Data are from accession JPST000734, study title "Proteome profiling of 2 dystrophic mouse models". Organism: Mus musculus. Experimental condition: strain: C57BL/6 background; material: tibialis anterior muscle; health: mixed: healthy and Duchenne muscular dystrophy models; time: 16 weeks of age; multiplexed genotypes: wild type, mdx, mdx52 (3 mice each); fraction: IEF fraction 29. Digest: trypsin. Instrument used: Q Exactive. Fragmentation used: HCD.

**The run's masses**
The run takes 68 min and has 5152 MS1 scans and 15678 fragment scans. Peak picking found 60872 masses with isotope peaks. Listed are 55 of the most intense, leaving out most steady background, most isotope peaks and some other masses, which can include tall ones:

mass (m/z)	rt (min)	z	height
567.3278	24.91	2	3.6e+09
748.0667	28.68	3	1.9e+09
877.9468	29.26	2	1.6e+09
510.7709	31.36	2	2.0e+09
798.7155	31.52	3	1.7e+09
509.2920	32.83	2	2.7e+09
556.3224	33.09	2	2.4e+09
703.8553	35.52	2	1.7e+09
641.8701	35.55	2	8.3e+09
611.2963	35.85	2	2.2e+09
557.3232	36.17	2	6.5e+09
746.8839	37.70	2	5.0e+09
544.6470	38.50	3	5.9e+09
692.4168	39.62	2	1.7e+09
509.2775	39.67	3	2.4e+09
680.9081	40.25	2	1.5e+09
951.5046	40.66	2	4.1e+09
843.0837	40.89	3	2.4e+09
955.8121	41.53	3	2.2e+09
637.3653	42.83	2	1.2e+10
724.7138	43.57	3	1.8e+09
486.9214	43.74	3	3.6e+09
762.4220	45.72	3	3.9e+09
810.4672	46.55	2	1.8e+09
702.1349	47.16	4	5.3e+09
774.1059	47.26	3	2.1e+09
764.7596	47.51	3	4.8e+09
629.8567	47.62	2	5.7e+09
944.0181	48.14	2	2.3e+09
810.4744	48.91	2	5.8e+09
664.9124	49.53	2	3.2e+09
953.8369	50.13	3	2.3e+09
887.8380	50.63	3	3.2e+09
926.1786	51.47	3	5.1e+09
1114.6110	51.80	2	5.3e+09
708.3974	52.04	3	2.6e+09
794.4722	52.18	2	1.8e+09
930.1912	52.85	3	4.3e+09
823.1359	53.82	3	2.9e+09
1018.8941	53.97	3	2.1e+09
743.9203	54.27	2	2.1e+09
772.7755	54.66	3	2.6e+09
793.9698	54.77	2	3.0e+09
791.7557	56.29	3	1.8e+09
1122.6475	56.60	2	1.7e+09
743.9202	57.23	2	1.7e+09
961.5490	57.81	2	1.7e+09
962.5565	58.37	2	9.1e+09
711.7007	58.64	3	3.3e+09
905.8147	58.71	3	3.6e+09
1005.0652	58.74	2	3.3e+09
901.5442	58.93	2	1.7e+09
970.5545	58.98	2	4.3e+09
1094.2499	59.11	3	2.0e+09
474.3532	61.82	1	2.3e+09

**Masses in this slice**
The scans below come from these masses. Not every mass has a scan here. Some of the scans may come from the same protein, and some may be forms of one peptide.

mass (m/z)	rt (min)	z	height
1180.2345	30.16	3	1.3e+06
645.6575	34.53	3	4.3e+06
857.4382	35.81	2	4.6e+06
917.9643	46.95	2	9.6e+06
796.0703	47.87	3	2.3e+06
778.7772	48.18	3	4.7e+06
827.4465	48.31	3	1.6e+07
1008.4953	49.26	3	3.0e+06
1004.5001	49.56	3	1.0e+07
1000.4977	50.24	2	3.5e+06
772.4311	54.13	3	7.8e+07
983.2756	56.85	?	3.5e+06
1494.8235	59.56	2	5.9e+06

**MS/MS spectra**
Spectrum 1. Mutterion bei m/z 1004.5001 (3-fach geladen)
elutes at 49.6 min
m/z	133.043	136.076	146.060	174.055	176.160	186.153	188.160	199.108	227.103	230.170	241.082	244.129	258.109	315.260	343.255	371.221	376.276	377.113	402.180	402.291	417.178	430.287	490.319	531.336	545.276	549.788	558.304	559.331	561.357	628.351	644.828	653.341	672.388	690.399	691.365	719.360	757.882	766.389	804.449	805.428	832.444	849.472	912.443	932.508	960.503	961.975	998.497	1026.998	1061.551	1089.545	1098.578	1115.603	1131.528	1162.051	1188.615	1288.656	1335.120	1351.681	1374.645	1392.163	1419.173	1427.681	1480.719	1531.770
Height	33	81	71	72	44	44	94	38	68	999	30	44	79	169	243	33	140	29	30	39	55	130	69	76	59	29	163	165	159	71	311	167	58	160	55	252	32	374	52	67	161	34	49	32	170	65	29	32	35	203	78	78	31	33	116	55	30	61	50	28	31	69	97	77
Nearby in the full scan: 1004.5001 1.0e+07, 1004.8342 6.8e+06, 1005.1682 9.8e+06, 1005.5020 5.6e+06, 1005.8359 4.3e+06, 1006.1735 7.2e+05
Peak annotations: y1 +K(tmt) at 376.276 | y2 +N at 490.319 | y3 +A at 561.357 | y4 +E at 690.399 | y5 +D at 805.428 | y8 +PGR at 1115.603 | y8²⁺ at 558.304 | y9²⁺ +W(kyn) at 653.341 | y11 +PE at 1531.770 | y11²⁺ at 766.389 | y13²⁺ +YE at 912.443 | y14²⁺ +V at 961.975 | y20²⁺ at 1335.120 | b1 +(tmt)-L at 343.255 | b2 +S at 430.287 | b3 +E at 559.331 | b4 +C(cam) at 719.360 | b5 +L at 832.444 | b6 +Q at 960.503 | b7 +E at 1089.545 | b8 +V at 1188.615 | b9 +Y at 1351.681 | b10 +E at 1480.719 | y4-H2O at 672.388 | y8-NH3 at 1098.578 | y8-NH3²⁺ at 549.788 | y9-NH3 at 1288.656 | y9-NH3²⁺ at 644.828 | y11-NH3²⁺ at 757.882 | a1 at 315.260 | a2 at 402.291 | a3 at 531.336 | a4 at 691.365 | a5 at 804.449 | a6 at 932.508 | a7 at 1061.551 | parent-H2O³⁺ at 998.497 | internal EP-CO at 199.108 | internal EP at 227.103 | internal QE at 258.109 | internal SEC(cam) at 377.113 | internal C(cam)LQ at 402.180 | internal PEW(kyn) at 417.178 | imm C(cam) at 133.043 | imm Y at 136.076 | tag ion at 230.170
Match: (tmt)-LSEC(cam)LQEVYEPEW(kyn)PGRDEANK(tmt)
Match probability: 0.90
Protein: Myc box-dependent-interacting protein 1 (Bin1, O08539)

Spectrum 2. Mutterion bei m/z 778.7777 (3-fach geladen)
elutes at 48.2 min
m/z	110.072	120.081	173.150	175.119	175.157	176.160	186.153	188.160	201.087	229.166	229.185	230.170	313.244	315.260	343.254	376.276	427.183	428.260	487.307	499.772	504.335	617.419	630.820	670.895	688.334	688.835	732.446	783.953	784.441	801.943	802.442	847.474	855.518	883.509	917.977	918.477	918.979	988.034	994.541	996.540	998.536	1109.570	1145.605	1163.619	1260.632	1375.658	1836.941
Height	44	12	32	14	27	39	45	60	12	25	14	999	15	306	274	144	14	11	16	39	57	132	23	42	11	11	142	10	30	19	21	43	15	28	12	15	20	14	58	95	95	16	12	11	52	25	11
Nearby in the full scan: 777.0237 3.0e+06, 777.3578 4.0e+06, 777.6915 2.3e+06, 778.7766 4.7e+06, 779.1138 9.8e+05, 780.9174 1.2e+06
Peak annotations: y1 +K(tmt) at 376.276 | y2 +Q at 504.335 | y3 +I at 617.419 | y4 +D at 732.446 | y5 +D at 847.474 | y6 +F at 994.541 | y7 +D at 1109.570 | y13²⁺ at 996.540 | b1 +(tmt)-I at 343.254 | b8²⁺ at 670.895 | b10²⁺ +FD at 801.943 | y2-NH3 at 487.307 | y13-NH3²⁺ at 988.034 | a1 at 315.260 | internal E(me)G at 201.087 | internal PE(me)GE at 427.183 | internal PE(me)GEK(tmt) at 784.441 | internal PE(me)GEK(tmt)V at 883.509 | imm F at 120.081 | tag ion at 230.170 | b10²⁺ isotope at 802.442
Match: (tmt)-IPE(me)GEK(tmt)VDFDDIQK(tmt)
Match probability: 0.45
Runners-up: (tmt)-IPEGE(me)K(tmt)VDFDDIQK(tmt) (0.45); another sequence or form (0.10)
The site of the modification is ambiguous.
Protein: Troponin T, fast skeletal muscle (Tnnt3, Q9QZ47)

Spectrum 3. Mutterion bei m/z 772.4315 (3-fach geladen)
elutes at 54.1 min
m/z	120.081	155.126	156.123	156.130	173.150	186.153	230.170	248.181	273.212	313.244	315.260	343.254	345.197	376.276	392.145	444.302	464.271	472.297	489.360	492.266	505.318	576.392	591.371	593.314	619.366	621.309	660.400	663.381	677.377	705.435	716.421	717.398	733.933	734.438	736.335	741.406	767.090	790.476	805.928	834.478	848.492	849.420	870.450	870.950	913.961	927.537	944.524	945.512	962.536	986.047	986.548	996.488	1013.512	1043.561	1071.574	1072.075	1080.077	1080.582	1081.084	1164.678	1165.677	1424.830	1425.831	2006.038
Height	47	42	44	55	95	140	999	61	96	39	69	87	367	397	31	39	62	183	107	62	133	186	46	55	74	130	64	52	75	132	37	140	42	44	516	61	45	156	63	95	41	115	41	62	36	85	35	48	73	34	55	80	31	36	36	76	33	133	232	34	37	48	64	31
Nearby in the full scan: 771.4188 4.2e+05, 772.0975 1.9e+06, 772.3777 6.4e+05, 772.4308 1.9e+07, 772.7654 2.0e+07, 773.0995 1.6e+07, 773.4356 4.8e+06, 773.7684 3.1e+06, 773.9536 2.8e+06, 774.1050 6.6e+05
Peak annotations: y1 +K(tmt) at 376.276 | y2 +L at 489.360 | y3 +S at 576.392 | y4 +E at 705.435 | y5 +E at 834.478 | y6 +Q at 962.536 | y7²⁺ +K(tmt) at 660.400 | y8²⁺ +F at 733.933 | y9²⁺ +L at 790.476 | y12²⁺ +FED at 986.047 | b1 +(tmt)-D at 345.197 | b2 +F at 492.266 | b3 +E at 621.309 | b4 +D at 736.335 | b5 +L at 849.420 | b6 +F at 996.488 | b7²⁺ +K(tmt) at 677.377 | b8²⁺ +Q at 741.406 | b9²⁺ +E at 805.928 | b10²⁺ +E at 870.450 | b11²⁺ +S at 913.961 | y6-H2O at 944.524 | y6-NH3 at 945.512 | a2 at 464.271 | a3 at 593.314 | internal FED at 392.145 | imm F at 120.081 | tag ion at 230.170 | y8²⁺ isotope at 734.438 | b10²⁺ isotope at 870.950 | y12²⁺ isotope at 986.548
Match: (tmt)-DFEDLFK(tmt)QEESLK(tmt)
Match probability: 0.99
Protein: Dystrophin (Dmd, P11531)

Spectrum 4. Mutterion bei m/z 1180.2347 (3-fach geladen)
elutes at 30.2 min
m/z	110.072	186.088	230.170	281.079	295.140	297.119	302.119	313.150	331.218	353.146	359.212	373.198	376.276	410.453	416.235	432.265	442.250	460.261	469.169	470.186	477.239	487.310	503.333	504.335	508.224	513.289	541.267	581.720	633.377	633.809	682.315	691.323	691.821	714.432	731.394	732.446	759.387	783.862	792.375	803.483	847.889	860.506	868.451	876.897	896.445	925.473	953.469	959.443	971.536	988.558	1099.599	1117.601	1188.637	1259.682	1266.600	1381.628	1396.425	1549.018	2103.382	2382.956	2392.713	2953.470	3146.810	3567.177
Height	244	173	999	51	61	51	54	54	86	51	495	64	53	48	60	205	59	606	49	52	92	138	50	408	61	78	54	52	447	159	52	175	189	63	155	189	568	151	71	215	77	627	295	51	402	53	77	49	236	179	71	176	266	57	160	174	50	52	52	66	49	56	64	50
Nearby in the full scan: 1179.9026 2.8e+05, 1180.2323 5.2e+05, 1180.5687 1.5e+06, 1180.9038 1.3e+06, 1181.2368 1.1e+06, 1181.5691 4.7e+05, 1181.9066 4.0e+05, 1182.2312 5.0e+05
Peak annotations: y2 +K(tmt)Q at 504.335 | y3 +E at 633.377 | y4 +V at 732.446 | y5 +A at 803.483 | y6 +G at 860.506 | y7 +Q at 988.558 | y8 +E at 1117.601 | y9 +A at 1188.637 | y10 +A at 1259.682 | b1 +(tmt)-E at 359.212 | b2 +T at 460.261 | b4 +PW(ox) at 759.387 | b5 +H at 896.445 | b6 +G at 953.469 | b6²⁺ at 477.239 | b7²⁺ +Q at 541.267 | b9 +GQ at 1266.600 | b9²⁺ at 633.809 | b10 +D at 1381.628 | b10²⁺ at 691.323 | b12²⁺ +QG at 783.862 | b13²⁺ +Q at 847.889 | y2-NH3 at 487.310 | y4-H2O at 714.432 | y7-NH3 at 971.536 | y8-H2O at 1099.599 | b2-H2O at 442.250 | b10-H2O²⁺ at 682.315 | b16-H2O²⁺ at 959.443 | a1 at 331.218 | a2 at 432.265 | a4 at 731.394 | a5 at 868.451 | a6 at 925.473 | internal GQ at 186.088 | internal PSQ-H2O at 295.140 | internal PSQ at 313.150 | imm H at 110.072 | tag ion at 230.170 | b10²⁺ isotope at 691.821
Match: (tmt)-ETPW(ox)HGQGQDQGQGPSQESAAEQGAVEK(tmt)Q
Match probability: 0.55
Runners-up: (tmt)-ETP(ox)WHGQGQDQGQGPSQESAAEQGAVEK(tmt)Q (0.20); another sequence or form (0.25)
The site of the modification is ambiguous.
Protein: Synaptophysin-like protein 2 (Sypl2, O89104), if the peptide is right

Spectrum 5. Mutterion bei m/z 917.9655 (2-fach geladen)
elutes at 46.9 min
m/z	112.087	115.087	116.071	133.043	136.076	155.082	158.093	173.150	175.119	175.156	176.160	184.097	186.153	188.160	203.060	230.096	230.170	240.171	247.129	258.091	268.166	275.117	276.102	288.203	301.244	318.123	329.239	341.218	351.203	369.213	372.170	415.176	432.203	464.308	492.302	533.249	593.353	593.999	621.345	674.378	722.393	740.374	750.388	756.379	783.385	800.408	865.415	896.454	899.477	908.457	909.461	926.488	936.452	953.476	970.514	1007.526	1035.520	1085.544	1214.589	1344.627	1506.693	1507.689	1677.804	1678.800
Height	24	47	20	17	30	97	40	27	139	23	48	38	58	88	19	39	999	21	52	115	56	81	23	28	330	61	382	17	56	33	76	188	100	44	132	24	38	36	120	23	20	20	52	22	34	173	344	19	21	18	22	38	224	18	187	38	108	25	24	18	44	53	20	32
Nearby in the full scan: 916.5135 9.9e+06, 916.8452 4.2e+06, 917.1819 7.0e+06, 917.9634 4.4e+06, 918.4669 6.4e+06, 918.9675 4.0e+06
Peak annotations: y1 +R at 175.119 | y3 +PC(cam) at 432.203 | y4 +T at 533.249 | y7 +PGL at 800.408 | y8 +V at 899.477 | y9 +A at 970.514 | y10 +D at 1085.544 | y11 +E at 1214.589 | y13 +YE at 1506.693 | b1 +(tmt)-V at 329.239 | b2 +Y at 492.302 | b3 +E at 621.345 | b4 +E at 750.388 | b5 +D at 865.415 | b6 +A at 936.452 | b7 +V at 1035.520 | y1-NH3 at 158.093 | y2-NH3 at 318.123 | y3-NH3 at 415.176 | y7-NH3 at 783.385 | a1 at 301.244 | a2 at 464.308 | a3 at 593.353 | a4 at 722.393 | a6 at 908.457 | a7 at 1007.526 | internal PG at 155.082 | internal PC(cam)-CO at 230.096 | internal PC(cam) at 258.091 | internal AVP at 268.166 | internal PGLT at 369.213 | imm R-NH3 at 112.087 | imm C(cam) at 133.043 | imm Y at 136.076 | tag ion at 230.170 | y13 isotope at 1507.689
Match: (tmt)-VYEEDAVPGLTPC(cam)R
Match probability: 0.99
Protein: Cytochrome b-c1 complex subunit 1, mitochondrial (Uqcrc1, Q9CZ13)

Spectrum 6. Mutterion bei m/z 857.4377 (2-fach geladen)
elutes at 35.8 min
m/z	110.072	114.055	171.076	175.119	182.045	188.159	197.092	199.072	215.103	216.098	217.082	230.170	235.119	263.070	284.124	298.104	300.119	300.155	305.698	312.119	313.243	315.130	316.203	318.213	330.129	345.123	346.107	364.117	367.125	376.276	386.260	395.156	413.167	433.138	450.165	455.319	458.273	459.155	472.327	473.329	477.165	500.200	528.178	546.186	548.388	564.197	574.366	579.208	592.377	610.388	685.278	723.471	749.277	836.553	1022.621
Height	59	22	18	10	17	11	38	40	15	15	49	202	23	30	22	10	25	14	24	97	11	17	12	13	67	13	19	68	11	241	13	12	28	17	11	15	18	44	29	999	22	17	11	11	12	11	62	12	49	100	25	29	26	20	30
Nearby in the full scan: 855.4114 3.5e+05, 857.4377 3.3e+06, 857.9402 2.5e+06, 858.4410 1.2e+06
Peak annotations: y1 +K(tmt) at 376.276 | y2 +P at 473.329 | y3 +H at 610.388 | y4 +I at 723.471 | y5 +L at 836.553 | y7 +GE at 1022.621 | b1 +(ac)-A at 114.055 | b2 +T at 215.103 | b3 +D at 330.129 | b4 +M(ox) at 477.165 | b5 +S at 564.197 | b7 +QG at 749.277 | y2-H2O at 455.319 | y3-H2O at 592.377 | b2-H2O at 197.092 | b3-H2O at 312.119 | b4-CH4SO at 413.167 | b4-H2O at 459.155 | b5-CH4SO at 500.200 | b5-H2O at 546.186 | b7-CH4SO at 685.278 | internal TD-H2O at 199.072 | internal SQ at 216.098 | internal TD at 217.082 | internal HP at 235.119 | internal DM(ox) at 263.070 | internal GEL at 300.155 | internal QGE at 315.130 | internal TDM(ox)-H2O at 346.107 | internal TDM(ox) at 364.117 | imm H at 110.072 | tag ion at 230.170
Match: (ac)-ATDM(ox)SQGELIHPK(tmt)
Match probability: 0.99
Protein: Heterochromatin protein 1-binding protein 3 (Hp1bp3, Q3TEA8)

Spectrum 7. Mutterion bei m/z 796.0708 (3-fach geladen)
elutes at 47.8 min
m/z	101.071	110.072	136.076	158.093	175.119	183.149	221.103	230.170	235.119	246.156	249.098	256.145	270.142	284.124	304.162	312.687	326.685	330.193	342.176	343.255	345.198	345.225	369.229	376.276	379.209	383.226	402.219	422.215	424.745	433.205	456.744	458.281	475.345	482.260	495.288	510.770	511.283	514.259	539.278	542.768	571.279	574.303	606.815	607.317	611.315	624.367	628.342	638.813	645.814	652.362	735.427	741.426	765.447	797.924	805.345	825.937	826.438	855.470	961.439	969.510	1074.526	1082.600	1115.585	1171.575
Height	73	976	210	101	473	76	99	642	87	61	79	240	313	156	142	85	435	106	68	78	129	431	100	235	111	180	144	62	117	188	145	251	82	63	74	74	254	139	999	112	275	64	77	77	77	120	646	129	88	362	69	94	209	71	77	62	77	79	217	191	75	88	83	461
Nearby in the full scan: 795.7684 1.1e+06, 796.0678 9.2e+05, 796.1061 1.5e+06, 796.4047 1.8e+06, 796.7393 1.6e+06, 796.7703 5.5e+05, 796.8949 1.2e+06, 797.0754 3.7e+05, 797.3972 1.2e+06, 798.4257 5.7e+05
Peak annotations: y1 +R at 175.119 | y2 +A at 246.156 | y3 +V at 345.225 | y6 +PAD at 628.342 | y7 +L at 741.426 | y8 +N at 855.470 | y9 +N at 969.510 | y10 +I at 1082.600 | b1 +(tmt)-D at 345.198 | b2 +G at 402.219 | b3 +H at 539.278 | b3²⁺ at 270.142 | b4 +L at 652.362 | b4²⁺ at 326.685 | b5 +L at 765.447 | b5²⁺ at 383.226 | b6²⁺ +M(ox) at 456.744 | b7²⁺ +D at 514.259 | b8²⁺ +G at 542.768 | b9²⁺ +G at 571.279 | y1-NH3 at 158.093 | y6-NH3 at 611.315 | a3 at 511.283 | a4 at 624.367 | internal PAD at 284.124 | internal INN at 342.176 | imm H at 110.072 | imm Y at 136.076 | tag ion at 230.170
Match: (tmt)-DGHLLM(ox)DGGYINNLPADVAR
Match probability: 0.99
Protein: Patatin-like phospholipase domain-containing protein 7 (Pnpla7, A2AJ88)

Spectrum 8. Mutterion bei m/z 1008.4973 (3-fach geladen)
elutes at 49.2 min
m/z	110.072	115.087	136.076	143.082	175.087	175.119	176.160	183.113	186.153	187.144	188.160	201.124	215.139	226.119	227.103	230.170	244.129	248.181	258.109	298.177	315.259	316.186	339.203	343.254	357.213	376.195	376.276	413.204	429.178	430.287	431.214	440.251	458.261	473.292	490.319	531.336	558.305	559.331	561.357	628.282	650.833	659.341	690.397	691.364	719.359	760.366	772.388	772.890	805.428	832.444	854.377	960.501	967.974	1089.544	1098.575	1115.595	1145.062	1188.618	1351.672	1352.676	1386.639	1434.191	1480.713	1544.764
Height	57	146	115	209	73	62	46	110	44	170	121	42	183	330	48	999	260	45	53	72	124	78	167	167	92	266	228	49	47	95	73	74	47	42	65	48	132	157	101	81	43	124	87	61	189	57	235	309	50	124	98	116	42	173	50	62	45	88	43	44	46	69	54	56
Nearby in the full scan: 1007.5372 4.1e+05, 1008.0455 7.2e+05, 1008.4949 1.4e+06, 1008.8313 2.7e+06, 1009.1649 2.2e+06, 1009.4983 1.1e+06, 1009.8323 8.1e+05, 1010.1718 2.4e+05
Compared with scan 1, this peptide measures about 11.99 Da heavier. The peaks in common include that scan's b10, y1, y2, y3, y4, y5, y8 and y8²⁺. Moved by the same mass, divided by the ion's charge: scan 1's y9²⁺ to 659.341, y11²⁺ to 772.388, y14²⁺ to 967.974.
Peak annotations: y1 +K(tmt) at 376.276 | y2 +N at 490.319 | y3 +A at 561.357 | y4 +E at 690.397 | y5 +D at 805.428 | y8 +PGR at 1115.595 | y8²⁺ at 558.305 | y9²⁺ +W(ox) at 659.341 | y11²⁺ +PE at 772.388 | y14²⁺ +VYE at 967.974 | b1 +(tmt)-L at 343.254 | b2 +S at 430.287 | b3 +E at 559.331 | b4 +C(cam) at 719.359 | b5 +L at 832.444 | b6 +Q at 960.501 | b7 +E at 1089.544 | b8 +V at 1188.618 | b9 +Y at 1351.672 | b10 +E at 1480.713 | y2-NH3 at 473.292 | y8-NH3 at 1098.575 | y9-NH3²⁺ at 650.833 | a1 at 315.259 | a3 at 531.336 | a4 at 691.364 | internal PEW(ox) at 429.178 | imm Y at 136.076 | tag ion at 230.170 | y11²⁺ isotope at 772.890 | b9 isotope at 1352.676
Match: (tmt)-LSEC(cam)LQEVYEPEW(ox)PGRDEANK(tmt)
Match probability: 0.85
Runners-up: another sequence or form (0.15)
Protein: Myc box-dependent-interacting protein 1 (Bin1, O08539)

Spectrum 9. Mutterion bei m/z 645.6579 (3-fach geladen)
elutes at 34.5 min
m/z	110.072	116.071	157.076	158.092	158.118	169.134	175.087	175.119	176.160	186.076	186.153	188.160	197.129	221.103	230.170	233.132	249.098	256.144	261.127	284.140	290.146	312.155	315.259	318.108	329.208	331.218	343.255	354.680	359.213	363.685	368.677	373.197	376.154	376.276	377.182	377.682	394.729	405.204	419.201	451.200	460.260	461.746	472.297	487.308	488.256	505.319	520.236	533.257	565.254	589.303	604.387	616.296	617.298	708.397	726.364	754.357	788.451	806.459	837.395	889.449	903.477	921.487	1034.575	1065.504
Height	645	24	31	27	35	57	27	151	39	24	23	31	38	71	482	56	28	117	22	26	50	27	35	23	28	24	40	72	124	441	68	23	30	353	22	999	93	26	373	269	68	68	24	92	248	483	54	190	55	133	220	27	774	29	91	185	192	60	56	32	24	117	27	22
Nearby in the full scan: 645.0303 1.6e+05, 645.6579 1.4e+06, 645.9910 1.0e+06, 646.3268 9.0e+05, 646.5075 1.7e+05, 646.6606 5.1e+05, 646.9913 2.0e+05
Peak annotations: y1 +K(tmt) at 376.276 | y2 +E at 505.319 | y3 +V at 604.387 | y4 +W(ox) at 806.459 | y5 +D at 921.487 | y6 +I at 1034.575 | b1 +(tmt)-E at 359.213 | b2 +E at 488.256 | b3 +E at 617.298 | b4 +H at 754.357 | b4²⁺ at 377.682 | b5²⁺ +M(ox) at 451.200 | b7²⁺ +ID at 565.254 | y2-H2O at 487.308 | y4-H2O at 788.451 | y4-H2O²⁺ at 394.729 | y5-H2O at 903.477 | b4-H2O²⁺ at 368.677 | b5-CH4SO at 837.395 | b7-CH4SO at 1065.504 | a1 at 331.218 | a2 at 460.260 | a3 at 589.303 | a4 at 726.364 | internal M(ox)I-CO at 233.132 | internal M(ox)I at 261.127 | internal DW(ox) at 318.108 | internal M(ox)ID at 376.154 | imm H at 110.072 | tag ion at 230.170
Match: (tmt)-EEEHM(ox)IDW(ox)VEK(tmt)
Match probability: 0.90
Protein: ATP synthase peripheral stalk subunit b, mitochondrial (Atp5pb, Q9CQQ7)

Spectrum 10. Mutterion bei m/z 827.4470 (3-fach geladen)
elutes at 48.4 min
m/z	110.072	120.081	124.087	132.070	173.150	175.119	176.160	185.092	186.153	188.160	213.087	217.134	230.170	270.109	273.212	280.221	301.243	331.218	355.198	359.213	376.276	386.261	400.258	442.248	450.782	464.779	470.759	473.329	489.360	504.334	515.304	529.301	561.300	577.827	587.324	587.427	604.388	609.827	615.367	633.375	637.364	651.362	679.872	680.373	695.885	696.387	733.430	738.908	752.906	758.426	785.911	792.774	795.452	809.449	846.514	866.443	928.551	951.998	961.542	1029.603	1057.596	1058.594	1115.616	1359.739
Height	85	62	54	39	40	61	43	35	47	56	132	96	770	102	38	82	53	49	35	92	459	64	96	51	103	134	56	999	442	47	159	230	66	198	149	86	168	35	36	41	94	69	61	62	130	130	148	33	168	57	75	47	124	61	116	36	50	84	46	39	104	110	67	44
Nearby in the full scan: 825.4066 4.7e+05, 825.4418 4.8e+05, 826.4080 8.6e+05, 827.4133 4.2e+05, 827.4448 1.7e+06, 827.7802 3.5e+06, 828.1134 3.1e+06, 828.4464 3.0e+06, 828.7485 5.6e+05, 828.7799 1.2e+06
Peak annotations: y1 +K(tmt) at 376.276 | y2 +L at 489.360 | y3 +D at 604.388 | y4 +E at 733.430 | y5 +L at 846.514 | y6 +D at 961.542 | y7 +P at 1058.594 | y8 +G at 1115.616 | y10 +PF at 1359.739 | y10²⁺ at 680.373 | b1 +(tmt)-K(tmt) at 587.427 | b5²⁺ at 561.300 | b6²⁺ +P at 609.827 | b4-CH4SO at 928.551 | b5-CH4SO at 1057.596 | internal GPD at 270.109 | imm F at 120.081 | tag ion at 230.170
Match: (tmt)-K(tmt)M(ox)EEEPFGPDLEDLK(tmt)
Match probability: 0.99
Protein: Dystrophin (Dmd, P11531)

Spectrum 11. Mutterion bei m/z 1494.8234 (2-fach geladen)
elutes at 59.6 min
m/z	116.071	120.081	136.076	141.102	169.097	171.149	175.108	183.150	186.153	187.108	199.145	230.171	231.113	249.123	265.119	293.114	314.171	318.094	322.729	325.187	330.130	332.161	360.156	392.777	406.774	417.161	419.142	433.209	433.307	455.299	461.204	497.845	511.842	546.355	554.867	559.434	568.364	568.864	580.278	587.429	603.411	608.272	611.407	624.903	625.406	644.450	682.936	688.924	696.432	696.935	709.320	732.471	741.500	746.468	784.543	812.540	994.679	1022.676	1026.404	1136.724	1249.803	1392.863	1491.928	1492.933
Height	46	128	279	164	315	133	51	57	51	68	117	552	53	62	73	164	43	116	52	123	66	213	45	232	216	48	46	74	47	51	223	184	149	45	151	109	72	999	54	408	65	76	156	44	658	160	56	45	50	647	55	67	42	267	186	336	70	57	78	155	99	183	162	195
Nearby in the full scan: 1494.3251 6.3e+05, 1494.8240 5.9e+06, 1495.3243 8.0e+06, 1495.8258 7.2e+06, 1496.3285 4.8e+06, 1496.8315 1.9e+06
Peak annotations: y2 +VG at 175.108 | b1 +(tmt)-K(tmt) at 587.429 | b2 +G at 644.450 | b3 +P at 741.500 | b4 +A at 812.540 | b6 +PL at 1022.676 | b7 +N at 1136.724 | b8 +L at 1249.803 | b9 +E(me) at 1392.863 | b10 +V at 1491.928 | a1 at 559.434 | a4 at 784.543 | a6 at 994.679 | internal DVV at 314.171 | internal SDD at 318.094 | internal PLN at 325.187 | internal DDV at 330.130 | internal PAY at 332.161 | internal SDDV at 417.161 | internal TSDD at 419.142 | internal PAYE at 461.204 | internal PAYEF at 608.272 | internal PAYEFT at 709.320 | imm F at 120.081 | imm Y at 136.076 | tag ion at 230.171 | b10 isotope at 1492.933
Match: (tmt)-K(tmt)GPAPLNLE(me)VPAYEFTSDDVVVVG
Match probability: 0.40
Runners-up: another sequence or form (0.60)
Protein: Cytochrome b-c1 complex subunit Rieske, mitochondrial (Uqcrfs1, Q9CR68), if the peptide is right

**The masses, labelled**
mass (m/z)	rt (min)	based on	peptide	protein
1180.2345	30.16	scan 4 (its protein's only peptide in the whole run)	(tmt)-ETPW(ox)HGQGQDQGQGPSQESAAEQGAVEK(tmt)Q (uncertain)	Sypl2, if the peptide is right (rests on one peptide)
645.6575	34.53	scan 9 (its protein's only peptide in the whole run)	(tmt)-EEEHM(ox)IDW(ox)VEK(tmt)	Atp5pb (rests on one peptide)
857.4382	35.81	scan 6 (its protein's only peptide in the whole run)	(ac)-ATDM(ox)SQGELIHPK(tmt)	Hp1bp3 (rests on one peptide)
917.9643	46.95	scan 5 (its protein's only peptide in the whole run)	(tmt)-VYEEDAVPGLTPC(cam)R	Uqcrc1 (rests on one peptide)
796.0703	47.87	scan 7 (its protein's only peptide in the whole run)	(tmt)-DGHLLM(ox)DGGYINNLPADVAR	Pnpla7 (rests on one peptide)
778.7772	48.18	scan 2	(tmt)-IPE(me)GEK(tmt)VDFDDIQK(tmt) (site uncertain)	Tnnt3
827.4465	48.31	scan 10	(tmt)-K(tmt)M(ox)EEEPFGPDLEDLK(tmt)	Dmd
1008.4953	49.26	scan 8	(tmt)-LSEC(cam)LQEVYEPEW(ox)PGRDEANK(tmt)	Bin1
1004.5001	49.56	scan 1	(tmt)-LSEC(cam)LQEVYEPEW(kyn)PGRDEANK(tmt)	Bin1
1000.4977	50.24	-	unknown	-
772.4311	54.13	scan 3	(tmt)-DFEDLFK(tmt)QEESLK(tmt)	Dmd
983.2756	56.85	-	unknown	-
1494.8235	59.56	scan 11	(tmt)-K(tmt)GPAPLNLE(me)VPAYEFTSDDVVVVG (only a guess)	Uqcrfs1, if the peptide is right

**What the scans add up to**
- Scans 3 and 10: 2 peptides of Dystrophin (Dmd, P11531). These scans cover residues 475-489 and 2029-2041 of its 3678 residues.